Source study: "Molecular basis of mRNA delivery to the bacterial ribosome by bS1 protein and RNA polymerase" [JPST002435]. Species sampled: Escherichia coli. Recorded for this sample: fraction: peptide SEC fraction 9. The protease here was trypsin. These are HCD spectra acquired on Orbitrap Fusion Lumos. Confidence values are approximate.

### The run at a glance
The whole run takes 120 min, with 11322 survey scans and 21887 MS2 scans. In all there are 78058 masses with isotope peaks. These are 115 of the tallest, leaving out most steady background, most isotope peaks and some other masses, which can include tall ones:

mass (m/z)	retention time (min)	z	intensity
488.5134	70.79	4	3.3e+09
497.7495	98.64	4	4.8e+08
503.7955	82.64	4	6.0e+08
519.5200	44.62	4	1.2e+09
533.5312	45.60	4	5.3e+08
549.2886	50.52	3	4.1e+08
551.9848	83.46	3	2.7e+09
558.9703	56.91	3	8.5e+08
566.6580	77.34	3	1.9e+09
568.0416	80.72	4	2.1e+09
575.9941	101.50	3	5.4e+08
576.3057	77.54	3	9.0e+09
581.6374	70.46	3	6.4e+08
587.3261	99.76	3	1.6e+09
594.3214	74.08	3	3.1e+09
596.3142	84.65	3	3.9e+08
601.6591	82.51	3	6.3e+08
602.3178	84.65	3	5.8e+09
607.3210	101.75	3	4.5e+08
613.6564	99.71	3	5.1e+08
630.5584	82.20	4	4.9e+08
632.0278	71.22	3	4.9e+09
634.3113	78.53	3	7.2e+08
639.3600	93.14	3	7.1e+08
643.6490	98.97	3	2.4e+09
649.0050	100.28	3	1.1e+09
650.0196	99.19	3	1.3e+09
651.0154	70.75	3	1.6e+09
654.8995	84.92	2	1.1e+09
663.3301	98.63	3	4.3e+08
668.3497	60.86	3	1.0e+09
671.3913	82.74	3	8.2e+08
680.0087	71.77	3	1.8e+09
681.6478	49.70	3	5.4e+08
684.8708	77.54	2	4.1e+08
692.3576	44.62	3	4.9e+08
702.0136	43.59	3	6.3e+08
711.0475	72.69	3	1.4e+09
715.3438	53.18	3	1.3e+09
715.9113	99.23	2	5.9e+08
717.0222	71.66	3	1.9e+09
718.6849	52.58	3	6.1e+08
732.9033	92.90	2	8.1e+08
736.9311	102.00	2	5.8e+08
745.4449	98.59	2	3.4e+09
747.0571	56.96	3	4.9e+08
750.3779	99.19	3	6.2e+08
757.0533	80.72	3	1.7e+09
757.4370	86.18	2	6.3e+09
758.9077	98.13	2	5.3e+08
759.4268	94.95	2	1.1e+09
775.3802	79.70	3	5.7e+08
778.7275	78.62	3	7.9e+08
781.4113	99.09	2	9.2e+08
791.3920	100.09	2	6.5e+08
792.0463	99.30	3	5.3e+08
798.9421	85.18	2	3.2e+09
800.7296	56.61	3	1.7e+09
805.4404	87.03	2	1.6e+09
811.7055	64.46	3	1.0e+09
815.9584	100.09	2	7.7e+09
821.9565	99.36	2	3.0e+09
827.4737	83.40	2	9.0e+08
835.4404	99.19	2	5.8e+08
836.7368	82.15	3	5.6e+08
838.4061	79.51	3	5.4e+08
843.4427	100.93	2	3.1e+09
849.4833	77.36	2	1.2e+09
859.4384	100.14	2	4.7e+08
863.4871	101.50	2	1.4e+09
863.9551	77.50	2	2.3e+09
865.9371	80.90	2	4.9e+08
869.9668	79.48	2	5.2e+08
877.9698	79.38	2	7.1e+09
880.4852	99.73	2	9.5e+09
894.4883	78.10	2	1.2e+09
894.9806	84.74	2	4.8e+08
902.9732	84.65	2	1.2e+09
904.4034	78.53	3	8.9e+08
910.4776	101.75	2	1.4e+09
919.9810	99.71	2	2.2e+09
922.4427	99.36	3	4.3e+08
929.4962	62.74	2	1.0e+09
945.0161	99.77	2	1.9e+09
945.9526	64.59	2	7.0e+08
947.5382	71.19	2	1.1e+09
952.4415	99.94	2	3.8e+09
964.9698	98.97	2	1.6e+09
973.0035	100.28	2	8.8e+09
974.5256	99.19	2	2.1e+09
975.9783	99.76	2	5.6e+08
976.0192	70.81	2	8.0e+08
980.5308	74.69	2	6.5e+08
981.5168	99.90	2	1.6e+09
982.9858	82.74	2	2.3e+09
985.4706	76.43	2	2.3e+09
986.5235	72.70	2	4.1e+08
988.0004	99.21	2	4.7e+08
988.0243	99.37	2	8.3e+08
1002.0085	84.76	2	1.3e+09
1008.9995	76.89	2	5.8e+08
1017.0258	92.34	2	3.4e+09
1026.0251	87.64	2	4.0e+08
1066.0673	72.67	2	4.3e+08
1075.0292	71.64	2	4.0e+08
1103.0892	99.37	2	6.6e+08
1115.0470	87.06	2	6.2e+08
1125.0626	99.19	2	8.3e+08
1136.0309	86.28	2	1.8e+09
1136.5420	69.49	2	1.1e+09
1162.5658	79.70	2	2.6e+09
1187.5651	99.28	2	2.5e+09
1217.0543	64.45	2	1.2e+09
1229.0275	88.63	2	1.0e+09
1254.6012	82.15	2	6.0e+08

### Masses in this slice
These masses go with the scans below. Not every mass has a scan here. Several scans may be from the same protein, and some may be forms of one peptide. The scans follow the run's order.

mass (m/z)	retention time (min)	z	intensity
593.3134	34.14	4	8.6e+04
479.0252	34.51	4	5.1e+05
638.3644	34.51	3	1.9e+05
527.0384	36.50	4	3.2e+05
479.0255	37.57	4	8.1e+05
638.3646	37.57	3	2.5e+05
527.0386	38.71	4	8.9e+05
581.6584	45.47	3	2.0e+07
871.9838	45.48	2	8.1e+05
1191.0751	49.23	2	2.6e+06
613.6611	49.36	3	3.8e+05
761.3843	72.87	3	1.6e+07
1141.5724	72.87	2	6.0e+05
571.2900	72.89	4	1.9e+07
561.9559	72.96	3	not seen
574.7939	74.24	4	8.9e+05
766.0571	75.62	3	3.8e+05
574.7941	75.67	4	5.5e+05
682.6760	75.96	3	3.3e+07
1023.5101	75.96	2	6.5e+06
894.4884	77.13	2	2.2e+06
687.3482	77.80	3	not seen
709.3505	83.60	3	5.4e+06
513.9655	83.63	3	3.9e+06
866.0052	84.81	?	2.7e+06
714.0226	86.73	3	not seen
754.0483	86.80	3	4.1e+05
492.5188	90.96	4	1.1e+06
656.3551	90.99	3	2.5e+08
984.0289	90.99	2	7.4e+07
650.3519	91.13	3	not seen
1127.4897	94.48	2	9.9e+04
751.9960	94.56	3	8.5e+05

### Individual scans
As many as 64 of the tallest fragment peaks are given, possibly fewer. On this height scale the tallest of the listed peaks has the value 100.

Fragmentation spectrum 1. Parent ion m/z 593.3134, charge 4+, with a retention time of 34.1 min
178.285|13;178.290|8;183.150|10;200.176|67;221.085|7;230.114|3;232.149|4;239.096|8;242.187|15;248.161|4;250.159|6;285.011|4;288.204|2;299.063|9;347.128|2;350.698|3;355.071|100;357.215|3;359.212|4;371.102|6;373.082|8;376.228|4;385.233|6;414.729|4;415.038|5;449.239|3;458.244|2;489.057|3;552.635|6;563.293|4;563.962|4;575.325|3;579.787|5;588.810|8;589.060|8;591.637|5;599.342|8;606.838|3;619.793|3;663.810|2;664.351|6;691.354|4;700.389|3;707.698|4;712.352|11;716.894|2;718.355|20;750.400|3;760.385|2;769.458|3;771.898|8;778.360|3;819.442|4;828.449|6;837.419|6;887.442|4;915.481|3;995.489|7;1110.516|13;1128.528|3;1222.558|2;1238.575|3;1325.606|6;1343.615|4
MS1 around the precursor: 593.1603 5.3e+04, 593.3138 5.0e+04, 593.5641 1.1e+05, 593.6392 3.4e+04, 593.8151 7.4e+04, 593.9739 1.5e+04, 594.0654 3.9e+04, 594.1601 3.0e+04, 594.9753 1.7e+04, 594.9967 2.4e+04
ID: no peptide assigned

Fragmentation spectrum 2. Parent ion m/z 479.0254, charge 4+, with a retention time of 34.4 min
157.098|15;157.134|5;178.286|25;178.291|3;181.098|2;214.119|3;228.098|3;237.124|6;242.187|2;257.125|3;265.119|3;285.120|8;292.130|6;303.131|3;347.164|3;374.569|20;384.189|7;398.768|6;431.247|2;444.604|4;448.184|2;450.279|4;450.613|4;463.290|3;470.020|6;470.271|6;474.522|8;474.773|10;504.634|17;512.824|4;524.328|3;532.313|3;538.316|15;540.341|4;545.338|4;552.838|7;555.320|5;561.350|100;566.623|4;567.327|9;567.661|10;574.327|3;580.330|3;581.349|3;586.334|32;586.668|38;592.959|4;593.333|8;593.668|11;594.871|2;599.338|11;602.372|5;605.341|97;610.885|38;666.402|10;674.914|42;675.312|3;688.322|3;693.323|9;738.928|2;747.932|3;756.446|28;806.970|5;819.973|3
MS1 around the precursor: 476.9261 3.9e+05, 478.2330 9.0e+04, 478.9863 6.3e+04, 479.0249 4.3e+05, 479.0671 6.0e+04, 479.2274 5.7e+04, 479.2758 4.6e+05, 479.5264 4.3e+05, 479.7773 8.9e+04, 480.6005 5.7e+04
ID: VGGSTYQVPVEVRPVR(me)R
Certainty: toss-up
Could also be: VGGSTYQVPVEVR(me)PVRR (long shot); VGGSTYQVPVEVRPVRR(me) (long shot)
Localization is not certain.
Identified fragments under the best match:
| m/z | ion |
|---|---|
| 398.768 | y6(2+) |
| 463.290 | y7(2+) |
| 512.824 | y8(2+) |
| 561.350 | y9(2+) |
| 374.569 | y9(3+) |
| 610.885 | y10(2+) |
| 674.914 | y11(2+) |
| 450.279 | y11(3+) |
| 756.446 | y12(2+) |
| 504.634 | y12(3+) |
| 806.970 | y13(2+) |
| 538.316 | y13(3+) |
| 567.327 | y14(3+) |
| 586.334 | y15(3+) |
| 605.341 | y16(3+) |
| 157.098 | b2 |
| 214.119 | b3 |
| 693.323 | b7 |
| 580.330 | b16(3+) |
| 524.328 | y4-17 |
| 552.838 | y9-17(2+) |
| 602.372 | y10-17(2+) |
| 666.402 | y11-17(2+) |
| 747.932 | y12-17(2+) |
| 384.189 | b5-18 |
| 675.312 | b7-18 |
| 474.522 | p-18(4+) |
| 474.773 | p-17(4+) |
| 237.124 | internal TY-28 |
| 265.119 | internal TY |
| 292.130 | internal YQ |
| 303.131 | internal GGST |
| 450.613 | y11(3+) isotope |
| 567.661 | y14(3+) isotope |
| 586.668 | y15(3+) isotope |

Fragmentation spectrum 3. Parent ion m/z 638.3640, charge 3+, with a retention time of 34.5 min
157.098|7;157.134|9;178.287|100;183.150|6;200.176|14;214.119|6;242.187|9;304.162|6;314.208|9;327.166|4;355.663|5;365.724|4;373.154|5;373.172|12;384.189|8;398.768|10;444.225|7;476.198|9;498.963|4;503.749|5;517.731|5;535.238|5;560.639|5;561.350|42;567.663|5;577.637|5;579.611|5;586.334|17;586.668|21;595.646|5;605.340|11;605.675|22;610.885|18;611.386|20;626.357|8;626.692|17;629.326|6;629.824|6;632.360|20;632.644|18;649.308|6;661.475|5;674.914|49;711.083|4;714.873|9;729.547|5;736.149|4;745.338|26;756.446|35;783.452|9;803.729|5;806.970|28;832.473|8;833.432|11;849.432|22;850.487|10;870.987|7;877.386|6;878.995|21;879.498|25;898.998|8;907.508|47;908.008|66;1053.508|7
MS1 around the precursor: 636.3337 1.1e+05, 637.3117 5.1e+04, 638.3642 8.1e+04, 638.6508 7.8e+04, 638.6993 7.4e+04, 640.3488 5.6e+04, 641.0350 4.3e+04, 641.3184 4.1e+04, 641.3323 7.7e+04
ID: VGGSTYQVPVEVR(me)PVRR
Certainty: long shot
Could also be: VGGSTYQVPVEVRPVR(me)R (long shot); VGGSTYQVPVE(me)VRPVRR (long shot)
Localization is not certain.
Identified fragments under the best match:
| m/z | ion |
|---|---|
| 398.768 | y6(2+) |
| 561.350 | y9(2+) |
| 610.885 | y10(2+) |
| 674.914 | y11(2+) |
| 756.446 | y12(2+) |
| 806.970 | y13(2+) |
| 850.487 | y14(2+) |
| 878.995 | y15(2+) |
| 586.334 | y15(3+) |
| 907.508 | y16(2+) |
| 605.340 | y16(3+) |
| 157.098 | b2 |
| 214.119 | b3 |
| 898.998 | y16-17(2+) |
| 384.189 | b5-18 |
| 632.360 | p-18(3+) |
| 586.668 | y15(3+) isotope |
| 605.675 | y16(3+) isotope |
| 611.386 | y10(2+) isotope |
| 879.498 | y15(2+) isotope |
| 908.008 | y16(2+) isotope |

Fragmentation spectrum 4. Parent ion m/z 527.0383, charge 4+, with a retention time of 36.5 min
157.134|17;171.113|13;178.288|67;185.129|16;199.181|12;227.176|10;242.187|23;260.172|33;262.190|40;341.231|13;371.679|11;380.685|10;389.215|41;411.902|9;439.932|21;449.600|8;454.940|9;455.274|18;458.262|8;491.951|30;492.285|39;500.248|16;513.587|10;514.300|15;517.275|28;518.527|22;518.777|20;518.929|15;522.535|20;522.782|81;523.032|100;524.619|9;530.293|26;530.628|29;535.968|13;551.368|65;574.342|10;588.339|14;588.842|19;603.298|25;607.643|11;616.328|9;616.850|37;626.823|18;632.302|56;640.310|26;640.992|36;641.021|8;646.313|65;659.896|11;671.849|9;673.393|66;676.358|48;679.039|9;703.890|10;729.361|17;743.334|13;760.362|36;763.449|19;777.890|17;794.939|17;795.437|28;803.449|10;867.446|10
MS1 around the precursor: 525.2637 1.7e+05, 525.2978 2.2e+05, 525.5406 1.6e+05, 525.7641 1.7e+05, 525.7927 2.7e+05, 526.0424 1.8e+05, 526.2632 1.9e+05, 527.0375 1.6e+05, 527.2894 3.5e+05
ID: ALRPLPDKFHGLQDQE(me)AR
Certainty: toss-up
Could also be: ALRPLPDKFHGLQDQEAR(me) (long shot)
Localization is not certain.
Identified fragments under the best match:
| m/z | ion |
|---|---|
| 389.215 | y3 |
| 517.275 | y4 |
| 632.302 | y5 |
| 760.362 | y6 |
| 380.685 | y6(2+) |
| 671.849 | y11(2+) |
| 729.361 | y12(2+) |
| 777.890 | y13(2+) |
| 518.929 | y13(3+) |
| 185.129 | b2 |
| 341.231 | b3 |
| 551.368 | b5 |
| 763.449 | b7 |
| 588.339 | b10(2+) |
| 616.850 | b11(2+) |
| 673.393 | b12(2+) |
| 491.951 | b13(3+) |
| 794.939 | b14(2+) |
| 530.293 | b14(3+) |
| 500.248 | y4-17 |
| 743.334 | y6-17 |
| 371.679 | y6-18(2+) |
| 157.134 | a2 |
| 522.535 | p-18(4+) |
| 522.782 | p-17(4+) |
| 171.113 | internal GL |
| 492.285 | b13(3+) isotope |
| 523.032 | p-17(4+) isotope |
| 530.628 | b14(3+) isotope |
| 588.842 | b10(2+) isotope |
| 795.437 | b14(2+) isotope |

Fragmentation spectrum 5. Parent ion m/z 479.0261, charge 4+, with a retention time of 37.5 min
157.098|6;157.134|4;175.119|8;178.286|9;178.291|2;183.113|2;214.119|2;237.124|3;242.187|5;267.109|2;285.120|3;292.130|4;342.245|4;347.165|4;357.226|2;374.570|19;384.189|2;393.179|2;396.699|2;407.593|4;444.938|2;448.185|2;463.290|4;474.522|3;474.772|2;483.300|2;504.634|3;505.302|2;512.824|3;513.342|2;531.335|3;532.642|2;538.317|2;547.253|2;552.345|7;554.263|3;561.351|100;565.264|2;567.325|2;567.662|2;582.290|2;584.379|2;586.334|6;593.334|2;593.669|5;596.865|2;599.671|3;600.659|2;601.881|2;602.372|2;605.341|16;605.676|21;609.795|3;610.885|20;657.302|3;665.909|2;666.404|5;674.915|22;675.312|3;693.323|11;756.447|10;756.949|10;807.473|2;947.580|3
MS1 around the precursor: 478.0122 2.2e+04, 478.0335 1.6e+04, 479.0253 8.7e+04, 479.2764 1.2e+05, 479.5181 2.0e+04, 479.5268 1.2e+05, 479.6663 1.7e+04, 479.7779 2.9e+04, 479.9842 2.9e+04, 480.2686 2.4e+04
ID: VGGSTYQVPVE(me)VRPVRR
Certainty: toss-up
Could also be: VGGSTYQVPVEVR(me)PVRR (long shot); VGGSTYQVPVEVRPVR(me)R (long shot)
Localization is not certain.
Identified fragments under the best match:
| m/z | ion |
|---|---|
| 175.119 | y1 |
| 463.290 | y7(2+) |
| 512.824 | y8(2+) |
| 561.351 | y9(2+) |
| 374.570 | y9(3+) |
| 610.885 | y10(2+) |
| 407.593 | y10(3+) |
| 674.915 | y11(2+) |
| 756.447 | y12(2+) |
| 504.634 | y12(3+) |
| 538.317 | y13(3+) |
| 567.325 | y14(3+) |
| 586.334 | y15(3+) |
| 605.341 | y16(3+) |
| 157.098 | b2 |
| 214.119 | b3 |
| 565.264 | b6 |
| 693.323 | b7 |
| 552.345 | y9-18(2+) |
| 601.881 | y10-18(2+) |
| 602.372 | y10-17(2+) |
| 665.909 | y11-18(2+) |
| 384.189 | b5-18 |
| 547.253 | b6-18 |
| 675.312 | b7-18 |
| 474.522 | p-18(4+) |
| 474.772 | p-17(4+) |
| 292.130 | internal YQ |
| 393.179 | internal TYQ |
| 567.662 | y14(3+) isotope |
| 605.676 | y16(3+) isotope |
| 756.949 | y12(2+) isotope |

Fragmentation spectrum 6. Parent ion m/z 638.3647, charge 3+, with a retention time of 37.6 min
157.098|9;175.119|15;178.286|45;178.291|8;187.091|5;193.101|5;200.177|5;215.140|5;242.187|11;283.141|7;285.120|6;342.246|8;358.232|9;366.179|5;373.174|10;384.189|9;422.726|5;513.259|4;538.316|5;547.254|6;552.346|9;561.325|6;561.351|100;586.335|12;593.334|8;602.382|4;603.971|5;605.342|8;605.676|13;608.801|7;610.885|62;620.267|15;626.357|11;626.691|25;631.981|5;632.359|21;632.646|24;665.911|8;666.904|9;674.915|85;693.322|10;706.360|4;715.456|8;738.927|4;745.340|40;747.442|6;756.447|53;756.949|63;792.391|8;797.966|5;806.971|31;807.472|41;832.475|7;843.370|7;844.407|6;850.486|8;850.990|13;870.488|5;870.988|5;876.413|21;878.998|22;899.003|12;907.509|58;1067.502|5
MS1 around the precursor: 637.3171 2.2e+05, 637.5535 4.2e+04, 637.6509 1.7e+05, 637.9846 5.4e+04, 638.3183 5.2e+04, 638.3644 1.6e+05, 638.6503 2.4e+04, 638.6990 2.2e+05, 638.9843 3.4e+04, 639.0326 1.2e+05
ID: VGGSTYQVPVE(me)VRPVRR
Certainty: toss-up
Could also be: VGGSTYQVPVEVR(me)PVRR (long shot); VGGSTYQVPVEVRPVR(me)R (long shot)
Localization is not certain.
Identified fragments under the best match:
| m/z | ion |
|---|---|
| 175.119 | y1 |
| 561.351 | y9(2+) |
| 610.885 | y10(2+) |
| 674.915 | y11(2+) |
| 756.447 | y12(2+) |
| 806.971 | y13(2+) |
| 850.486 | y14(2+) |
| 878.998 | y15(2+) |
| 586.335 | y15(3+) |
| 907.509 | y16(2+) |
| 605.342 | y16(3+) |
| 157.098 | b2 |
| 693.322 | b7 |
| 792.391 | b8 |
| 552.346 | y9-18(2+) |
| 665.911 | y11-18(2+) |
| 747.442 | y12-18(2+) |
| 797.966 | y13-18(2+) |
| 870.488 | y15-17(2+) |
| 899.003 | y16-17(2+) |
| 283.141 | b4-18 |
| 384.189 | b5-18 |
| 547.254 | b6-18 |
| 632.359 | p-18(3+) |
| 605.676 | y16(3+) isotope |
| 756.949 | y12(2+) isotope |
| 807.472 | y13(2+) isotope |
| 850.990 | y14(2+) isotope |
| 870.988 | y15-17(2+) isotope |

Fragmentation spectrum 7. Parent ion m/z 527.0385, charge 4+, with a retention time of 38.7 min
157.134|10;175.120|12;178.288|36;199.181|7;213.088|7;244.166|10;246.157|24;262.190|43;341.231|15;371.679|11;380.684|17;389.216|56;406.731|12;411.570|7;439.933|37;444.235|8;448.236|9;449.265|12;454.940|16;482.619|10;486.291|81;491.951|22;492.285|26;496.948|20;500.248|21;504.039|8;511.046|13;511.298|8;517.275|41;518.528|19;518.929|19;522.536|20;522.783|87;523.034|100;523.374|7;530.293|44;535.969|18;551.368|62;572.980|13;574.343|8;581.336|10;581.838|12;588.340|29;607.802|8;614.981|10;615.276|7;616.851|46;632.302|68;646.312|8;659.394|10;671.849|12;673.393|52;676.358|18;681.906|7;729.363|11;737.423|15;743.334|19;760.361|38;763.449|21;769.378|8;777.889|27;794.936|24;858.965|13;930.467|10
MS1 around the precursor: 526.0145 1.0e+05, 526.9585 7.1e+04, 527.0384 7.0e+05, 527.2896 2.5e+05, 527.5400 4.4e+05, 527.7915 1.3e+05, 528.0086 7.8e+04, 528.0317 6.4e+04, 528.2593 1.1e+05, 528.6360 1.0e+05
ID: ALRPLPDKFHGLQDQE(me)AR
Certainty: very likely
Identified fragments:
| m/z | ion |
|---|---|
| 175.120 | y1 |
| 246.157 | y2 |
| 389.216 | y3 |
| 517.275 | y4 |
| 632.302 | y5 |
| 760.361 | y6 |
| 380.684 | y6(2+) |
| 930.467 | y8 |
| 607.802 | y10(2+) |
| 671.849 | y11(2+) |
| 448.236 | y11(3+) |
| 729.363 | y12(2+) |
| 777.889 | y13(2+) |
| 518.929 | y13(3+) |
| 341.231 | b3 |
| 551.368 | b5 |
| 763.449 | b7 |
| 588.340 | b10(2+) |
| 616.851 | b11(2+) |
| 411.570 | b11(3+) |
| 673.393 | b12(2+) |
| 449.265 | b12(3+) |
| 737.423 | b13(2+) |
| 491.951 | b13(3+) |
| 794.936 | b14(2+) |
| 530.293 | b14(3+) |
| 858.965 | b15(2+) |
| 572.980 | b15(3+) |
| 500.248 | y4-17 |
| 615.276 | y5-17 |
| 743.334 | y6-17 |
| 371.679 | y6-18(2+) |
| 769.378 | y13-17(2+) |
| 511.298 | b9-17(2+) |
| 157.134 | a2 |
| 523.374 | a5 |
| 522.536 | p-18(4+) |
| 522.783 | p-17(4+) |
| 213.088 | internal PD |
| 492.285 | b13(3+) isotope |
| 523.034 | p-17(4+) isotope |

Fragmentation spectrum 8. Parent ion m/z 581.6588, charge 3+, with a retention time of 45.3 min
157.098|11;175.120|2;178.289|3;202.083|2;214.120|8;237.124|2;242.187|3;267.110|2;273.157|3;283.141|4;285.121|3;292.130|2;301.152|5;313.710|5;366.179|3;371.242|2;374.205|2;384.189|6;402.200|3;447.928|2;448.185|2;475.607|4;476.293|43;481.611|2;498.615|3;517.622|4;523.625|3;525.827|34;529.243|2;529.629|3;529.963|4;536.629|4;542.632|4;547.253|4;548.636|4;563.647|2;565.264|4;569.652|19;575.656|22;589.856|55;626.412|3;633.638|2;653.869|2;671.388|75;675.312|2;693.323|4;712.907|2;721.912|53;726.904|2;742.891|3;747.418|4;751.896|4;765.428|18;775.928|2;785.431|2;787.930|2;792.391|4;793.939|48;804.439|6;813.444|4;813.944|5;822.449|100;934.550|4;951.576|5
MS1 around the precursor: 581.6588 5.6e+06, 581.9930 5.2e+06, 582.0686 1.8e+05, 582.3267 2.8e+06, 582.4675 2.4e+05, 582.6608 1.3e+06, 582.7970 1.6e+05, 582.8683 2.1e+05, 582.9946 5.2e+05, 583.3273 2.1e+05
ID: VGGSTYQVPVEVRPVR
Certainty: near certain
Identified fragments:
| m/z | ion |
|---|---|
| 175.120 | y1 |
| 371.242 | y3 |
| 626.412 | y5 |
| 313.710 | y5(2+) |
| 951.576 | y8 |
| 476.293 | y8(2+) |
| 525.827 | y9(2+) |
| 589.856 | y10(2+) |
| 671.388 | y11(2+) |
| 721.912 | y12(2+) |
| 765.428 | y13(2+) |
| 793.939 | y14(2+) |
| 529.629 | y14(3+) |
| 822.449 | y15(2+) |
| 548.636 | y15(3+) |
| 157.098 | b2 |
| 214.120 | b3 |
| 301.152 | b4 |
| 402.200 | b5 |
| 565.264 | b6 |
| 693.323 | b7 |
| 792.391 | b8 |
| 934.550 | y8-17 |
| 712.907 | y12-18(2+) |
| 785.431 | y14-17(2+) |
| 813.444 | y15-18(2+) |
| 813.944 | y15-17(2+) |
| 283.141 | b4-18 |
| 384.189 | b5-18 |
| 547.253 | b6-18 |
| 675.312 | b7-18 |
| 775.928 | b15-18(2+) |
| 273.157 | a4 |
| 374.205 | a5 |
| 575.656 | p-18(3+) |
| 202.083 | internal GGS |
| 292.130 | internal YQ |
| 529.963 | y14(3+) isotope |

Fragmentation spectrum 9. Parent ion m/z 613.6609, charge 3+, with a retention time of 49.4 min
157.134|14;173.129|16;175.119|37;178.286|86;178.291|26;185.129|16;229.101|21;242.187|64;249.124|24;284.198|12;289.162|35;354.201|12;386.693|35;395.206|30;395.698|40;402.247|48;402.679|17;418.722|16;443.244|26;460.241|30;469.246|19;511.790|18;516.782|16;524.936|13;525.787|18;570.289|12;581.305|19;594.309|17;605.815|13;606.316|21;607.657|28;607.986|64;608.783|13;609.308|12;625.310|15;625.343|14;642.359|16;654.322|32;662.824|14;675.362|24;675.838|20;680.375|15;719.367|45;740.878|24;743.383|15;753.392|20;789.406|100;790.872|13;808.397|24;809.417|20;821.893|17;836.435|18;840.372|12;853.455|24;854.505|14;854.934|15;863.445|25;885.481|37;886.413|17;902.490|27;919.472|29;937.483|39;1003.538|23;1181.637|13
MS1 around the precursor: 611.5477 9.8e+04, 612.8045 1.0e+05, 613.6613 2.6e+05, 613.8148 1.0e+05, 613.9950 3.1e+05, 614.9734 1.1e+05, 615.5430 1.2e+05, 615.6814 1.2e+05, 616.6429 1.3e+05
ID: E(me)IYKSSSKIINC(cam)LNR
Certainty: long shot
Could also be: EIYK(me)SSSKIINC(cam)LNR (long shot)
Localization is not certain.
Identified fragments under the best match:
| m/z | ion |
|---|---|
| 175.119 | y1 |
| 289.162 | y2 |
| 402.247 | y3 |
| 789.406 | y6 |
| 395.206 | y6(2+) |
| 902.490 | y7 |
| 386.693 | y6-17(2+) |
| 594.309 | y10-17(2+) |
| 607.657 | p-18(3+) |
| 607.986 | p-17(3+) |

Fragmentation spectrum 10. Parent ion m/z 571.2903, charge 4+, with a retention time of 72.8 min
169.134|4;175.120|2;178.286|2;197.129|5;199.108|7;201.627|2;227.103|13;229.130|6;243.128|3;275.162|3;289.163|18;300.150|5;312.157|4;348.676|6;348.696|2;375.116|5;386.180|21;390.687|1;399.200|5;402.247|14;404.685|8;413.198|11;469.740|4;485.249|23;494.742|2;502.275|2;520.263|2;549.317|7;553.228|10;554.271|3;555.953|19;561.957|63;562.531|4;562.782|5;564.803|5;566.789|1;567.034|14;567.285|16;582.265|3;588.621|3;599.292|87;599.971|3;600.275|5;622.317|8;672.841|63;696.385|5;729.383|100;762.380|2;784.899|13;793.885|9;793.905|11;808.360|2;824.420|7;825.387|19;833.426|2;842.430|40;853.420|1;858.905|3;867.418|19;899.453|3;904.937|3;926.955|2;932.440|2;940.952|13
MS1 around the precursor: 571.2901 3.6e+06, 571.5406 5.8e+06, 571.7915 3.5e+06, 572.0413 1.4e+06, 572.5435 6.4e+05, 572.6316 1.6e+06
ID: RNDVNPEITDRFEFFIGGR
Certainty: near certain
Identified fragments:
| m/z | ion |
|---|---|
| 175.120 | y1 |
| 289.163 | y3 |
| 402.247 | y4 |
| 201.627 | y4(2+) |
| 549.317 | y5 |
| 275.162 | y5(2+) |
| 696.385 | y6 |
| 348.696 | y6(2+) |
| 564.803 | y9(2+) |
| 622.317 | y10(2+) |
| 672.841 | y11(2+) |
| 729.383 | y12(2+) |
| 793.905 | y13(2+) |
| 842.430 | y14(2+) |
| 561.957 | y14(3+) |
| 899.453 | y15(2+) |
| 599.971 | y15(3+) |
| 386.180 | b3 |
| 485.249 | b4 |
| 243.128 | b4(2+) |
| 599.292 | b5 |
| 300.150 | b5(2+) |
| 348.676 | b6(2+) |
| 825.387 | b7 |
| 413.198 | b7(2+) |
| 469.740 | b8(2+) |
| 520.263 | b9(2+) |
| 793.885 | b13(2+) |
| 867.418 | b14(2+) |
| 940.952 | b15(2+) |
| 784.899 | y13-18(2+) |
| 833.426 | y14-18(2+) |
| 582.265 | b5-17 |
| 808.360 | b7-17 |
| 404.685 | b7-17(2+) |
| 858.905 | b14-17(2+) |
| 932.440 | b15-17(2+) |
| 566.789 | p-18(4+) |
| 567.034 | p-17(4+) |
| 199.108 | internal PE-28 |
| 227.103 | internal PE |
| 567.285 | p-17(4+) isotope |

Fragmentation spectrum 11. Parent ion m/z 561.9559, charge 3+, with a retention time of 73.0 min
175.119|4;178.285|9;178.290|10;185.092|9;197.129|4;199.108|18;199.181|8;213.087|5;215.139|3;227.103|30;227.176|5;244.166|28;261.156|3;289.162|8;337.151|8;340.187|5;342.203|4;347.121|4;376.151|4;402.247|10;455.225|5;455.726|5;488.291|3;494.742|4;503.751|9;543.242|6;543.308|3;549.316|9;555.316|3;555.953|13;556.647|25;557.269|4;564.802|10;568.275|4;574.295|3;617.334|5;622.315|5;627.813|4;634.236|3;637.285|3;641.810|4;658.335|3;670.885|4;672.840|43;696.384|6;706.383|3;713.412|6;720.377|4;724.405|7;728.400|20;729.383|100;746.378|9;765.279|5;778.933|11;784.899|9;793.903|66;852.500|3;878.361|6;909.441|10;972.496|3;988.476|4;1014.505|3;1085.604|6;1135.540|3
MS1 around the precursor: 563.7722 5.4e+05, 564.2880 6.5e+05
Compared with scan 10, this peptide measures about 598.29 Da lighter. The peaks in common include scan 10's y4, y5, y6, y9(2+), y10(2+), y11(2+), y12(2+) and y13(2+). Moved by the same mass, divided by the ion's charge: that scan's b7 to 227.103 (b2 here), b13(2+) to 494.742 (b8(2+) here), b14(2+) to 568.275 (b9(2+) here), b15(2+) to 641.810 (b10(2+) here).
ID: PEITDRFEFFIGGR
Certainty: near certain
Identified fragments:
| m/z | ion |
|---|---|
| 175.119 | y1 |
| 289.162 | y3 |
| 402.247 | y4 |
| 549.316 | y5 |
| 696.384 | y6 |
| 972.496 | y8 |
| 564.802 | y9(2+) |
| 622.315 | y10(2+) |
| 672.840 | y11(2+) |
| 729.383 | y12(2+) |
| 793.903 | y13(2+) |
| 227.103 | b2 |
| 340.187 | b3 |
| 988.476 | b8 |
| 494.742 | b8(2+) |
| 1135.540 | b9 |
| 568.275 | b9(2+) |
| 641.810 | b10(2+) |
| 720.377 | y12-18(2+) |
| 784.899 | y13-18(2+) |
| 199.108 | a2 |
| 555.953 | p-18(3+) |
| 197.129 | internal IT-18 |
| 215.139 | internal IT |

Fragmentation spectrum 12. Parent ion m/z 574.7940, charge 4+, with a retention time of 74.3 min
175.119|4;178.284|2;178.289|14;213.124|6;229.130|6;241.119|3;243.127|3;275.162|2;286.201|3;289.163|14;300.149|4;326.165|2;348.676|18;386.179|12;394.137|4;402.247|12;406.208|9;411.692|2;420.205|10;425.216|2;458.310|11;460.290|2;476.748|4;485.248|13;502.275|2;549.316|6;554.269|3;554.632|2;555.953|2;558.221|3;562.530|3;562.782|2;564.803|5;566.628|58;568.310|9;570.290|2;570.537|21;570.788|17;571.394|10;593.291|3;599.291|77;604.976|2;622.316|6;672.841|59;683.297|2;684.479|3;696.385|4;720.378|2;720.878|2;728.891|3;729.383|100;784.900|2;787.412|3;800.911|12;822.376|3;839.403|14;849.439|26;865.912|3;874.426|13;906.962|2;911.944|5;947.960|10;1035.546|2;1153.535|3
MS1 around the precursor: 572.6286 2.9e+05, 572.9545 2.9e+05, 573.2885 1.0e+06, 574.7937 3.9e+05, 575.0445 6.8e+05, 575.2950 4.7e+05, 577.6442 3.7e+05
Relative to scan 10, the neutral mass is about 14.01 Da heavier. Shared peaks include scan 10's y4, y5, y5(2+), y6, y9(2+), y10(2+), y11(2+) and y12(2+). Shifted by that mass, divided by the ion's charge: that scan's b7 to 839.403, b7(2+) to 420.205, b8(2+) to 476.748, b14(2+) to 874.426, b15(2+) to 947.960.
ID: RNDVNPE(me)ITDRFEFFIGGR
Certainty: very likely
Identified fragments:
| m/z | ion |
|---|---|
| 175.119 | y1 |
| 289.163 | y3 |
| 402.247 | y4 |
| 549.316 | y5 |
| 275.162 | y5(2+) |
| 696.385 | y6 |
| 564.803 | y9(2+) |
| 622.316 | y10(2+) |
| 672.841 | y11(2+) |
| 729.383 | y12(2+) |
| 800.911 | y13(2+) |
| 849.439 | y14(2+) |
| 566.628 | y14(3+) |
| 386.179 | b3 |
| 485.248 | b4 |
| 243.127 | b4(2+) |
| 599.291 | b5 |
| 300.149 | b5(2+) |
| 348.676 | b6(2+) |
| 839.403 | b7 |
| 420.205 | b7(2+) |
| 476.748 | b8(2+) |
| 874.426 | b14(2+) |
| 947.960 | b15(2+) |
| 720.378 | y12-18(2+) |
| 822.376 | b7-17 |
| 411.692 | b7-17(2+) |
| 865.912 | b14-17(2+) |
| 570.290 | p-18(4+) |
| 570.537 | p-17(4+) |
| 213.124 | internal PE(me)-28 |
| 241.119 | internal PE(me) |
| 570.788 | p-17(4+) isotope |
| 720.878 | y12-18(2+) isotope |

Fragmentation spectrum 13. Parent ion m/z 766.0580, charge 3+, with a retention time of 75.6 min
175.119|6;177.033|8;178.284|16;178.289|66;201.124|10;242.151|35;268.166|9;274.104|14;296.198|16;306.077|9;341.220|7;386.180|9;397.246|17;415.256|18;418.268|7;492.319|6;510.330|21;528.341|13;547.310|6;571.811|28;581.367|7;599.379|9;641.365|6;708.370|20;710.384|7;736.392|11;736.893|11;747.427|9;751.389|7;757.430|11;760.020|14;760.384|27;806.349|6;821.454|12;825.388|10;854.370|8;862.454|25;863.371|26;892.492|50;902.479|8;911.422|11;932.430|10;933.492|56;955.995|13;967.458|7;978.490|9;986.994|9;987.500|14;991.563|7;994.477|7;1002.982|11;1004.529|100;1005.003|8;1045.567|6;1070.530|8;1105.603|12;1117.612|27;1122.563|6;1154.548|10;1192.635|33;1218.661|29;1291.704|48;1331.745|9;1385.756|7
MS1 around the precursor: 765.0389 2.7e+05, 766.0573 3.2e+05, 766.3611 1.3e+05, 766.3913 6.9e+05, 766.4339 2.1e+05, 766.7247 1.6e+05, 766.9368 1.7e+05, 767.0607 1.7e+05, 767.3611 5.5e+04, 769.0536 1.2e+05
ID: RNDVNPEITDRFE(me)FFIGGR
Certainty: long shot
Could also be: RNDVNPEITDR(me)FEFFIGGR (long shot)
Localization is not certain.
Identified fragments under the best match:
| m/z | ion |
|---|---|
| 175.119 | y1 |
| 571.811 | y9(2+) |
| 736.392 | y12(2+) |
| 955.995 | y16(2+) |
| 1070.530 | y18(2+) |
| 386.180 | b3 |
| 825.388 | b7 |
| 1154.548 | b10 |
| 1005.003 | y17-17(2+) |
| 760.384 | p-17(3+) |
| 736.893 | y12(2+) isotope |

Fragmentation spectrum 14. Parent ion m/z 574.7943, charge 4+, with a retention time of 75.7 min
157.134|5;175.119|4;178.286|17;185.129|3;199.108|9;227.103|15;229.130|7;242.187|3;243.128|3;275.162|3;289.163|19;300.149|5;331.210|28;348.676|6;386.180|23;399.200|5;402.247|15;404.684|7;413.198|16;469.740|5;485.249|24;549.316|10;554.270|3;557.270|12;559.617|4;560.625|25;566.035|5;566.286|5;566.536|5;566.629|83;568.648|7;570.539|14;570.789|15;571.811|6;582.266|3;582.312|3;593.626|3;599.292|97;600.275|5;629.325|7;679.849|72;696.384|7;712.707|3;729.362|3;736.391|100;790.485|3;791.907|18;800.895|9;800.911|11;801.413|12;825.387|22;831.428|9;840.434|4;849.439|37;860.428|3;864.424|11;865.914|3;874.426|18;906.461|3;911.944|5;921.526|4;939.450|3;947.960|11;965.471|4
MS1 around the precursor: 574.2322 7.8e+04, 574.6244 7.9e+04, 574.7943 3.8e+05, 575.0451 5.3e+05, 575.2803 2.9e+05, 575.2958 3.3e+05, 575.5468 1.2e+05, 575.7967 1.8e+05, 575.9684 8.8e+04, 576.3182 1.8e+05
Same precursor as scan 12. A modification may sit on another residue here, which would move the fragments between the two sites. Recurring here: scan 12's y3, y4, y5, y5(2+), y6, y13(2+), y14(2+) and y14(3+).
ID: RNDVNPEITDRFE(me)FFIGGR
Certainty: likely
Could also be: RNDVNPEITDR(me)FEFFIGGR (long shot)
Localization is not certain.
Identified fragments under the best match:
| m/z | ion |
|---|---|
| 175.119 | y1 |
| 289.163 | y3 |
| 402.247 | y4 |
| 549.316 | y5 |
| 275.162 | y5(2+) |
| 696.384 | y6 |
| 571.811 | y9(2+) |
| 629.325 | y10(2+) |
| 679.849 | y11(2+) |
| 736.391 | y12(2+) |
| 800.911 | y13(2+) |
| 849.439 | y14(2+) |
| 566.629 | y14(3+) |
| 906.461 | y15(2+) |
| 386.180 | b3 |
| 485.249 | b4 |
| 243.128 | b4(2+) |
| 599.292 | b5 |
| 300.149 | b5(2+) |
| 348.676 | b6(2+) |
| 825.387 | b7 |
| 413.198 | b7(2+) |
| 469.740 | b8(2+) |
| 729.362 | b12(2+) |
| 800.895 | b13(2+) |
| 874.426 | b14(2+) |
| 947.960 | b15(2+) |
| 791.907 | y13-18(2+) |
| 840.434 | y14-18(2+) |
| 582.266 | b5-17 |
| 404.684 | b7-17(2+) |
| 865.914 | b14-17(2+) |
| 939.450 | b15-17(2+) |
| 570.539 | p-17(4+) |
| 199.108 | internal PE-28 |
| 227.103 | internal PE |
| 570.789 | p-17(4+) isotope |
| 801.413 | y13(2+) isotope |

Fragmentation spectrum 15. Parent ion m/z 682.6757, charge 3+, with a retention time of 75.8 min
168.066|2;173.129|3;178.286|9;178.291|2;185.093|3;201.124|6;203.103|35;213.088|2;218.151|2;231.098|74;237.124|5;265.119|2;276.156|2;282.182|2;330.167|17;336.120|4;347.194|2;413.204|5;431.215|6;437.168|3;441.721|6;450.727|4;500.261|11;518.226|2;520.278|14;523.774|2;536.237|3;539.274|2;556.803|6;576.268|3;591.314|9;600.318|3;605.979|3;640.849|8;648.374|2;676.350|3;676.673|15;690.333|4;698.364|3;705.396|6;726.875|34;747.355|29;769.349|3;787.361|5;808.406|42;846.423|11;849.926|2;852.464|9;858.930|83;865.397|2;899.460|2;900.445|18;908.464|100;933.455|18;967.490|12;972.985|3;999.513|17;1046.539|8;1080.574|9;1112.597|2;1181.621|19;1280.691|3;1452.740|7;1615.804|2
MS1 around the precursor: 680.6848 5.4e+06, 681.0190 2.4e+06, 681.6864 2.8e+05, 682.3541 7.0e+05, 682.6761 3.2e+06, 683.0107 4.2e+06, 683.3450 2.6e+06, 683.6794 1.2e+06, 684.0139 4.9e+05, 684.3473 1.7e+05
ID: TEVTYGDVTLDFGKPFEK
Certainty: near certain
Identified fragments:
| m/z | ion |
|---|---|
| 276.156 | y2 |
| 520.278 | y4 |
| 648.374 | y5 |
| 705.396 | y6 |
| 852.464 | y7 |
| 967.490 | y8 |
| 1080.574 | y9 |
| 1181.621 | y10 |
| 591.314 | y10(2+) |
| 1280.691 | y11 |
| 640.849 | y11(2+) |
| 698.364 | y12(2+) |
| 1452.740 | y13 |
| 726.875 | y13(2+) |
| 1615.804 | y14 |
| 808.406 | y14(2+) |
| 858.930 | y15(2+) |
| 908.464 | y16(2+) |
| 605.979 | y16(3+) |
| 972.985 | y17(2+) |
| 231.098 | b2 |
| 330.167 | b3 |
| 431.215 | b4 |
| 865.397 | b8 |
| 849.926 | y15-18(2+) |
| 899.460 | y16-18(2+) |
| 213.088 | b2-18 |
| 413.204 | b4-18 |
| 576.268 | b5-18 |
| 203.103 | a2 |
| 676.673 | p-18(3+) |
| 173.129 | internal VT-28 |
| 201.124 | internal VT |
| 237.124 | internal TY-28 |
| 265.119 | internal TY |
| 336.120 | internal YGD |
| 437.168 | internal TYGD |
Probably co-isolated: DRVEDATLVLSVGDEVEAK, 3+, precursor 682.35. Ions: y2 218.151, y3 347.194, y6 690.333, y7 747.355, b7 787.361, y8 846.423, b8 900.445, y9 933.455, b9 999.513, y10 1046.539, b10 1112.597

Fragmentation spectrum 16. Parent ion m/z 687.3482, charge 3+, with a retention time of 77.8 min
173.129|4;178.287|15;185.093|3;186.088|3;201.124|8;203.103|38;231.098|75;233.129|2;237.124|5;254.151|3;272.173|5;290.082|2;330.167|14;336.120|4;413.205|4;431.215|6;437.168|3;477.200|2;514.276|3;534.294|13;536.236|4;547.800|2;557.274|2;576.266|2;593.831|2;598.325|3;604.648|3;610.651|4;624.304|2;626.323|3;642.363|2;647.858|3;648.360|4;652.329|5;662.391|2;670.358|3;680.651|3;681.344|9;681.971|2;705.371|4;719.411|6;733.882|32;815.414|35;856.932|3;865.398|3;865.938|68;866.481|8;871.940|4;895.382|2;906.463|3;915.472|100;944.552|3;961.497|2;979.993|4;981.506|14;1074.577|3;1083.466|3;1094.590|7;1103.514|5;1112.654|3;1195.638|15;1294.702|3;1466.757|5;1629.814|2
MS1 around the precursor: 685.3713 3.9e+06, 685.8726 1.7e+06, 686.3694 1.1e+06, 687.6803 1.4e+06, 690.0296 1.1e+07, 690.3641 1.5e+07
Relative to scan 15, this peptide measures about 14.02 Da heavier. Shared peaks include scan 15's b2, b3, b4 and b8. Shifted by that mass: that scan's y4 to 534.294, y5 to 662.391, y6 to 719.411, y7 to 866.481, y8 to 981.506.
ID: TEVTYGDVTLDFGKPFE(me)K
Certainty: very likely
Identified fragments:
| m/z | ion |
|---|---|
| 534.294 | y4 |
| 662.391 | y5 |
| 719.411 | y6 |
| 866.481 | y7 |
| 981.506 | y8 |
| 1094.590 | y9 |
| 547.800 | y9(2+) |
| 1195.638 | y10 |
| 598.325 | y10(2+) |
| 1294.702 | y11 |
| 647.858 | y11(2+) |
| 705.371 | y12(2+) |
| 1466.757 | y13 |
| 733.882 | y13(2+) |
| 1629.814 | y14 |
| 815.414 | y14(2+) |
| 865.938 | y15(2+) |
| 915.472 | y16(2+) |
| 610.651 | y16(3+) |
| 979.993 | y17(2+) |
| 231.098 | b2 |
| 330.167 | b3 |
| 431.215 | b4 |
| 865.398 | b8 |
| 856.932 | y15-18(2+) |
| 906.463 | y16-18(2+) |
| 413.205 | b4-18 |
| 576.266 | b5-18 |
| 203.103 | a2 |
| 681.344 | p-18(3+) |
| 173.129 | internal VT-28 |
| 201.124 | internal VT |
| 336.120 | internal YGD |
| 437.168 | internal TYGD |
| 648.360 | y11(2+) isotope |

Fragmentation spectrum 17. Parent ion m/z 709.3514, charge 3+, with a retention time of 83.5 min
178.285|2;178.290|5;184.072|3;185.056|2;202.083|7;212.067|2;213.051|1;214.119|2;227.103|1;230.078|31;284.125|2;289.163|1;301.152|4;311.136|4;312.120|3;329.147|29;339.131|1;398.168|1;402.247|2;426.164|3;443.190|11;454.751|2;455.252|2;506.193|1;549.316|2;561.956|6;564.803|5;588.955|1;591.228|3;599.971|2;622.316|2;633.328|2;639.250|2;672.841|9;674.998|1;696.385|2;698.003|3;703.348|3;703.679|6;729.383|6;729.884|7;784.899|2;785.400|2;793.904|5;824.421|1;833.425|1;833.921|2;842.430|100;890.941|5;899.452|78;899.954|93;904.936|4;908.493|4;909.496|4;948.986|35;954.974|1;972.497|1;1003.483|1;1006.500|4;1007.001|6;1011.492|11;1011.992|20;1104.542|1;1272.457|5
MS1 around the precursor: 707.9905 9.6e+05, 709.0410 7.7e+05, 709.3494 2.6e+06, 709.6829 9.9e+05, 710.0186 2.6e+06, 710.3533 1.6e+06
Relative to scan 10, this peptide measures about 156.10 Da lighter. The peaks in common include scan 10's y9(2+), y10(2+), y11(2+), y12(2+), y13(2+), y14(2+), y15(2+) and y15(3+). Shifted by that mass: scan 10's b3 to 230.078 (b2 here), b4 to 329.147 (b3 here), b5 to 443.190 (b4 here).
ID: NDVNPEITDRFEFFIGGR
Certainty: near certain
Identified fragments:
| m/z | ion |
|---|---|
| 289.163 | y3 |
| 402.247 | y4 |
| 549.316 | y5 |
| 696.385 | y6 |
| 972.497 | y8 |
| 564.803 | y9(2+) |
| 622.316 | y10(2+) |
| 672.841 | y11(2+) |
| 729.383 | y12(2+) |
| 793.904 | y13(2+) |
| 842.430 | y14(2+) |
| 899.452 | y15(2+) |
| 599.971 | y15(3+) |
| 948.986 | y16(2+) |
| 1006.500 | y17(2+) |
| 230.078 | b2 |
| 329.147 | b3 |
| 443.190 | b4 |
| 784.899 | y13-18(2+) |
| 833.425 | y14-18(2+) |
| 833.921 | y14-17(2+) |
| 890.941 | y15-17(2+) |
| 212.067 | b2-18 |
| 213.051 | b2-17 |
| 311.136 | b3-18 |
| 312.120 | b3-17 |
| 426.164 | b4-17 |
| 202.083 | a2 |
| 301.152 | a3 |
| 703.348 | p-18(3+) |
| 703.679 | p-17(3+) |
| 214.119 | internal VN |
| 227.103 | internal PE |
| 729.884 | y12(2+) isotope |
| 785.400 | y13-18(2+) isotope |
| 899.954 | y15(2+) isotope |
| 1007.001 | y17(2+) isotope |

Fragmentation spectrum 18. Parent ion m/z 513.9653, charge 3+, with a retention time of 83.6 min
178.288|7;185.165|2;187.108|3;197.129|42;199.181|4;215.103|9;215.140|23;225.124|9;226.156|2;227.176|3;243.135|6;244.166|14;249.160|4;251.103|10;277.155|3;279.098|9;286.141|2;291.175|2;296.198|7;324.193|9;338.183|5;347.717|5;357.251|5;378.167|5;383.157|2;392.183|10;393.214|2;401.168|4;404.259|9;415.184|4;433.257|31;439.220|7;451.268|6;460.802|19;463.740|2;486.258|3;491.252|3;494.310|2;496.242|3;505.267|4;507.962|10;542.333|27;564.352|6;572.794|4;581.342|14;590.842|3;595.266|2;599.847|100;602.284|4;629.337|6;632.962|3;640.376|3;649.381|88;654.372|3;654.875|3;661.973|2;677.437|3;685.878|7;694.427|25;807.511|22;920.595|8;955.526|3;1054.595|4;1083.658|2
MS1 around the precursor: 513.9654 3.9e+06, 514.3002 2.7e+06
ID: EIVDYLLLSHLPK
Certainty: near certain
Identified fragments:
| m/z | ion |
|---|---|
| 244.166 | y2 |
| 357.251 | y3 |
| 494.310 | y4 |
| 581.342 | y5 |
| 291.175 | y5(2+) |
| 694.427 | y6 |
| 347.717 | y6(2+) |
| 807.511 | y7 |
| 404.259 | y7(2+) |
| 920.595 | y8 |
| 460.802 | y8(2+) |
| 1083.658 | y9 |
| 542.333 | y9(2+) |
| 599.847 | y10(2+) |
| 649.381 | y11(2+) |
| 433.257 | y11(3+) |
| 243.135 | b2 |
| 226.156 | y2-18 |
| 590.842 | y10-18(2+) |
| 640.376 | y11-18(2+) |
| 225.124 | b2-18 |
| 324.193 | b3-18 |
| 439.220 | b4-18 |
| 602.284 | b5-18 |
| 215.140 | a2 |
| 507.962 | p-18(3+) |
| 187.108 | internal VD-28 |
| 199.181 | internal LL-28 |
| 215.103 | internal VD |
| 227.176 | internal LL |
| 249.160 | internal YL-28 |
| 251.103 | internal DY-28 |
| 277.155 | internal YL |
| 279.098 | internal DY |
| 338.183 | internal LSH |
| 378.167 | internal VDY |
| 392.183 | internal DYL |
| 451.268 | internal LLSH |
| 491.252 | internal IVDY |
| 505.267 | internal DYLL |

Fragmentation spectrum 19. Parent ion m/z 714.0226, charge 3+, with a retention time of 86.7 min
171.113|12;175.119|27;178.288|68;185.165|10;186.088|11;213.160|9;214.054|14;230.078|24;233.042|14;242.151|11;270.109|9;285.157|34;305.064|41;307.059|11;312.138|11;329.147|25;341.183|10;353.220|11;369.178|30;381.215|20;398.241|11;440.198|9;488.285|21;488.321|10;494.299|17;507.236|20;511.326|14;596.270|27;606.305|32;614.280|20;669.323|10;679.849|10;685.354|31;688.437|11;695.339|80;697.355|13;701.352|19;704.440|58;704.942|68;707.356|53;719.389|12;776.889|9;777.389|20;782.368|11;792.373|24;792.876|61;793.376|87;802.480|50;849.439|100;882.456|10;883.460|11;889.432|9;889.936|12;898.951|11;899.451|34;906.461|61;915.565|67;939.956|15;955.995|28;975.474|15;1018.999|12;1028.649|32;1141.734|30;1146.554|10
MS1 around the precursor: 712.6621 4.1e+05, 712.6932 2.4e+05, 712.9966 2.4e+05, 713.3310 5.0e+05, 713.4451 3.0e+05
ID: no peptide assigned

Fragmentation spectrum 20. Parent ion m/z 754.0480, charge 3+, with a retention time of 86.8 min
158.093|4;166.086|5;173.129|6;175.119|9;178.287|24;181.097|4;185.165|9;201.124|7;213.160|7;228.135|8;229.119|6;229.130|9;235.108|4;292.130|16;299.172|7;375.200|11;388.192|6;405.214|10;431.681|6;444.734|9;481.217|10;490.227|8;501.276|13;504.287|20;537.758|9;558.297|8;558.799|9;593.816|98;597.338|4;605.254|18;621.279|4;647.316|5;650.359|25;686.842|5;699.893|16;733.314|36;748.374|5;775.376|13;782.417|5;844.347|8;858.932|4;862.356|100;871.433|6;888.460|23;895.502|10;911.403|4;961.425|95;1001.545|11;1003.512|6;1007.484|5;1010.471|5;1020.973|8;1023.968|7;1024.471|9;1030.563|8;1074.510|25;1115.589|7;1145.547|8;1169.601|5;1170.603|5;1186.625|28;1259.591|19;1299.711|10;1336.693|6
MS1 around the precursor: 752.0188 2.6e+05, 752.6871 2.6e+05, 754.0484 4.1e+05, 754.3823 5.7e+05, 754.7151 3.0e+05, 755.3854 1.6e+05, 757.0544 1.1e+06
ID: YQINQQLLNALVEQDDAER
Certainty: near certain
Identified fragments:
| m/z | ion |
|---|---|
| 175.119 | y1 |
| 375.200 | y3 |
| 490.227 | y4 |
| 605.254 | y5 |
| 733.314 | y6 |
| 862.356 | y7 |
| 431.681 | y7(2+) |
| 961.425 | y8 |
| 481.217 | y8(2+) |
| 1074.510 | y9 |
| 537.758 | y9(2+) |
| 1145.547 | y10 |
| 1259.591 | y11 |
| 686.842 | y12(2+) |
| 292.130 | b2 |
| 405.214 | b3 |
| 647.316 | b5 |
| 775.376 | b6 |
| 888.460 | b7 |
| 1001.545 | b8 |
| 1115.589 | b9 |
| 1186.625 | b10 |
| 1299.711 | b11 |
| 158.093 | y1-17 |
| 844.347 | y7-18 |
| 388.192 | b3-17 |
| 1169.601 | b10-17 |
| 748.374 | p-17(3+) |
| 185.165 | internal LV-28 |
| 201.124 | internal VE-28 |
| 213.160 | internal LV |
| 228.135 | internal IN |
| 229.119 | internal VE |
| 299.172 | internal LNA |
| 1170.603 | b10-17 isotope |

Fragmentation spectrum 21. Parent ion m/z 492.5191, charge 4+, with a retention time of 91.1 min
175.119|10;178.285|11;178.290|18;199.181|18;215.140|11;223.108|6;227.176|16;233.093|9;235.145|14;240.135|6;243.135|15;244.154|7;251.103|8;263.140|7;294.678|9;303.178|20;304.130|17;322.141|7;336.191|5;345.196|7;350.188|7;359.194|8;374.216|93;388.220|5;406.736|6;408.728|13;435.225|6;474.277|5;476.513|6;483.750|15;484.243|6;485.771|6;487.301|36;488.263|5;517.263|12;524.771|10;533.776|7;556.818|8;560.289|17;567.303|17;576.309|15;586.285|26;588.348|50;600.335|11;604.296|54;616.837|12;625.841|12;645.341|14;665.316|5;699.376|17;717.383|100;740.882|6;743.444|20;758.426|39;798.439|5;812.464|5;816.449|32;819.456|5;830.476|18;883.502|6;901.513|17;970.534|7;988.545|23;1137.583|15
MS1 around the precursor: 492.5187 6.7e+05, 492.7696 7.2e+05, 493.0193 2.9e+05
ID: KSTAESIVYSALETLAQR
Certainty: near certain
Identified fragments:
| m/z | ion |
|---|---|
| 175.119 | y1 |
| 303.178 | y2 |
| 374.216 | y3 |
| 487.301 | y4 |
| 244.154 | y4(2+) |
| 588.348 | y5 |
| 294.678 | y5(2+) |
| 830.476 | y7 |
| 901.513 | y8 |
| 988.545 | y9 |
| 576.309 | y10(2+) |
| 388.220 | b4 |
| 517.263 | b5 |
| 604.296 | b6 |
| 717.383 | b7 |
| 359.194 | b7(2+) |
| 816.449 | b8 |
| 408.728 | b8(2+) |
| 533.776 | b10(2+) |
| 1137.583 | b11 |
| 625.841 | b12(2+) |
| 740.882 | b14(2+) |
| 812.464 | y7-18 |
| 406.736 | y7-18(2+) |
| 883.502 | y8-18 |
| 970.534 | y9-18 |
| 485.771 | y9-18(2+) |
| 567.303 | y10-18(2+) |
| 586.285 | b6-18 |
| 699.376 | b7-18 |
| 350.188 | b7-18(2+) |
| 798.439 | b8-18 |
| 524.771 | b10-18(2+) |
| 560.289 | b11-18(2+) |
| 616.837 | b12-18(2+) |
| 488.263 | p-17(4+) |
| 215.140 | internal TL |
| 223.108 | internal YS-28 |
| 233.093 | internal YS-18 |
| 235.145 | internal VY-28 |
| 243.135 | internal LE |
| 251.103 | internal YS |
| 263.140 | internal VY |
| 304.130 | internal YSA-18 |
| 322.141 | internal YSA |
| 435.225 | internal YSAL |

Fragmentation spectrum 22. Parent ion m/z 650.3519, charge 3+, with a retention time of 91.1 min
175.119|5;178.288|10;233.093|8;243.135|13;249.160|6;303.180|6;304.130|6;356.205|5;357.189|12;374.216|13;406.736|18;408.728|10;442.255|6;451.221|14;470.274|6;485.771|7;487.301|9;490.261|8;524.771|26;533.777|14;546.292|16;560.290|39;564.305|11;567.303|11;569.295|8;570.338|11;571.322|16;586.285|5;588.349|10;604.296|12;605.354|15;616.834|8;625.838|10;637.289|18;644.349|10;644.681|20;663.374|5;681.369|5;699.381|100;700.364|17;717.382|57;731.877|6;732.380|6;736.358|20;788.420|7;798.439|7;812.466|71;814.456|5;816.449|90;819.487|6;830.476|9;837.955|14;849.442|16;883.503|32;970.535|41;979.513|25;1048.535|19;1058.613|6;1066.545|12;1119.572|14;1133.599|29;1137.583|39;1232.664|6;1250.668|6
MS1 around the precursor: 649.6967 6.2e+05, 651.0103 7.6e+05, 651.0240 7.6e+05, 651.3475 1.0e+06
Relative to scan 21, the neutral mass is about 18.01 Da lighter. The peaks in common include scan 21's b10(2+), b11, b12(2+), y1, y2, y3, y4 and y5. Moved by the same mass, divided by the ion's charge: scan 21's b14(2+) to 731.877, y7 to 812.466, y8 to 883.503, y9 to 970.535, y10(2+) to 567.303.
ID: KSTAESIVYSALE(-h2o)TLAQR
Certainty: likely
Could also be: KSTAESIVYSALET(-h2o)LAQR (long shot)
Localization is not certain.
Identified fragments under the best match:
| m/z | ion |
|---|---|
| 175.119 | y1 |
| 303.180 | y2 |
| 374.216 | y3 |
| 487.301 | y4 |
| 588.349 | y5 |
| 699.381 | y6 |
| 812.466 | y7 |
| 406.736 | y7(2+) |
| 883.503 | y8 |
| 442.255 | y8(2+) |
| 970.535 | y9 |
| 485.771 | y9(2+) |
| 1133.599 | y10 |
| 567.303 | y10(2+) |
| 1232.664 | y11 |
| 616.834 | y11(2+) |
| 604.296 | b6 |
| 717.382 | b7 |
| 816.449 | b8 |
| 408.728 | b8(2+) |
| 979.513 | b9 |
| 490.261 | b9(2+) |
| 1066.545 | b10 |
| 533.777 | b10(2+) |
| 1137.583 | b11 |
| 569.295 | b11(2+) |
| 1250.668 | b12 |
| 625.838 | b12(2+) |
| 731.877 | b14(2+) |
| 788.420 | b15(2+) |
| 356.205 | y3-18 |
| 357.189 | y3-17 |
| 470.274 | y4-17 |
| 570.338 | y5-18 |
| 571.322 | y5-17 |
| 681.369 | y6-18 |
| 586.285 | b6-18 |
| 798.439 | b8-18 |
| 1048.535 | b10-18 |
| 524.771 | b10-18(2+) |
| 1119.572 | b11-18 |
| 560.290 | b11-18(2+) |
| 644.349 | p-18(3+) |
| 644.681 | p-17(3+) |
| 732.380 | b14(2+) isotope |

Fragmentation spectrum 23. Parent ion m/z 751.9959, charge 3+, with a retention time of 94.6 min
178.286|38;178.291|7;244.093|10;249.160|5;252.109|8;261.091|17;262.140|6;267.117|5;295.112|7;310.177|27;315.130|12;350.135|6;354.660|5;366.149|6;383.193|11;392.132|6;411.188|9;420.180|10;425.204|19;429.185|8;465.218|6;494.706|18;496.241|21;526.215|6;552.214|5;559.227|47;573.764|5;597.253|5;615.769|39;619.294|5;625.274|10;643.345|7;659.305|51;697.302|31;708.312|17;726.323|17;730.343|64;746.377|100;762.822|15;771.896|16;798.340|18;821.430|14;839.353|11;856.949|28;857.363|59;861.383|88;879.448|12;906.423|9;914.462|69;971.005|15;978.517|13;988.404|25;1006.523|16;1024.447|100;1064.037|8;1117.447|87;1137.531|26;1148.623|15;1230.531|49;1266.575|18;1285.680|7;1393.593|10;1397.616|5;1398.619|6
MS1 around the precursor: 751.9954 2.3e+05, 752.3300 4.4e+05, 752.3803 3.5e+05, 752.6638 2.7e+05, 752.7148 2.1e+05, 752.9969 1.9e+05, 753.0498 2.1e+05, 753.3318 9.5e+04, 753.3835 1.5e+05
ID: HNPEFTMMELYMAYADYK
Certainty: near certain
Identified fragments:
| m/z | ion |
|---|---|
| 310.177 | y2 |
| 425.204 | y3 |
| 496.241 | y4 |
| 659.305 | y5 |
| 730.343 | y6 |
| 861.383 | y7 |
| 1024.447 | y8 |
| 1137.531 | y9 |
| 1266.575 | y10 |
| 1397.616 | y11 |
| 252.109 | b2 |
| 625.274 | b5 |
| 726.323 | b6 |
| 857.363 | b7 |
| 429.185 | b7(2+) |
| 988.404 | b8 |
| 494.706 | b8(2+) |
| 1117.447 | b9 |
| 559.227 | b9(2+) |
| 1230.531 | b10 |
| 615.769 | b10(2+) |
| 1393.593 | b11 |
| 697.302 | b11(2+) |
| 762.822 | b12(2+) |
| 798.340 | b13(2+) |
| 708.312 | b6-18 |
| 354.660 | b6-18(2+) |
| 839.353 | b7-18 |
| 420.180 | b7-18(2+) |
| 261.091 | internal ME |
| 267.117 | internal YM-28 |
| 295.112 | internal YM |
| 350.135 | internal YAD |
| 366.149 | internal YMA |
| 392.132 | internal MME |
| 1398.619 | y11 isotope |
Probably co-isolated: QDAIDAVEQHGIVFIDEIDK, 3+, precursor 752.38. Ions: b2 244.093, y2 262.140, b3 315.130, y5 619.294, y7 879.448, y8 978.517, y10 1148.623, y11 1285.680

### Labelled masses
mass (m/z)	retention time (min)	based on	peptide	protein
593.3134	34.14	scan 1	unassigned	-
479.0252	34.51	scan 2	VGGSTYQVPVEVRPVR(me)R (site uncertain)	rpsG
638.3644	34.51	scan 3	VGGSTYQVPVEVR(me)PVRR (site uncertain)	rpsG
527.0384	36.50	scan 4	ALRPLPDKFHGLQDQE(me)AR (site uncertain)	lysS
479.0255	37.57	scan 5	VGGSTYQVPVE(me)VRPVRR (site uncertain)	rpsG
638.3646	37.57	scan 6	VGGSTYQVPVE(me)VRPVRR (site uncertain)	rpsG
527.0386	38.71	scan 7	ALRPLPDKFHGLQDQE(me)AR	lysS
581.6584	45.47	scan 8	VGGSTYQVPVEVRPVR	rpsG
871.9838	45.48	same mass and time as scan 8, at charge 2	VGGSTYQVPVEVRPVR	rpsG
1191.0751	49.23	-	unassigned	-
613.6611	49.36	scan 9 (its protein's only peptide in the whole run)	E(me)IYKSSSKIINC(cam)LNR (only a guess)	yhaC, if the peptide is right (rests on one peptide)
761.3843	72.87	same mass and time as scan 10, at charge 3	RNDVNPEITDRFEFFIGGR	lysS (or a close relative)
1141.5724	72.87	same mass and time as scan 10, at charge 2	RNDVNPEITDRFEFFIGGR	lysS (or a close relative)
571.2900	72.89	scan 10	RNDVNPEITDRFEFFIGGR	lysS (or a close relative)
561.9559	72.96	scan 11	PEITDRFEFFIGGR	lysS (or a close relative)
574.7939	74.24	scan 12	RNDVNPE(me)ITDRFEFFIGGR	lysS (or a close relative)
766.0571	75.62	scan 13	RNDVNPEITDRFE(me)FFIGGR (only a guess)	lysS (or a close relative), if the peptide is right
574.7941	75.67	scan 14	RNDVNPEITDRFE(me)FFIGGR (site uncertain)	lysS (or a close relative)
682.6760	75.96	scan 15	TEVTYGDVTLDFGKPFEK	lysS
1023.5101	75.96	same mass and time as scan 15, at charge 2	TEVTYGDVTLDFGKPFEK	lysS
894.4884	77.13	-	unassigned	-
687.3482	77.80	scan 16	TEVTYGDVTLDFGKPFE(me)K	lysS
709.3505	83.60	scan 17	NDVNPEITDRFEFFIGGR	lysS (or a close relative)
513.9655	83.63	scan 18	EIVDYLLLSHLPK	yeiE
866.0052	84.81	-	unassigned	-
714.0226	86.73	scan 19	unassigned	-
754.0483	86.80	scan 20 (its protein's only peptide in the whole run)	YQINQQLLNALVEQDDAER	recC (rests on one peptide)
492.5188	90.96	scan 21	KSTAESIVYSALETLAQR	rpsG
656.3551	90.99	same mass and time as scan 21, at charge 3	KSTAESIVYSALETLAQR	rpsG
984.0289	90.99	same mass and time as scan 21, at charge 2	KSTAESIVYSALETLAQR	rpsG
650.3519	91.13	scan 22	KSTAESIVYSALE(-h2o)TLAQR (site uncertain)	rpsG
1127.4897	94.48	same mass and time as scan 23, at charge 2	HNPEFTMMELYMAYADYK	lysS
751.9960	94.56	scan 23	HNPEFTMMELYMAYADYK	lysS

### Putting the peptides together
- Scans 2, 3, 5, 6, 8, 21 and 22: 3 peptides of Small ribosomal subunit protein uS7 (rpsG, P66607). These scans cover residues 36-53 and 80-96 of its 156 residues.
- Scans 4, 7, 10, 11, 12, 14, 15, 16, 17 and 23: 6 peptides of Lysine--tRNA ligase (lysS, Q8XD57). These scans cover residues 149-166, 271-288, 309-326 and 403-421 of its 505 residues. 3 of the peptides could also come from a close relative. Scan 13 may belong here too.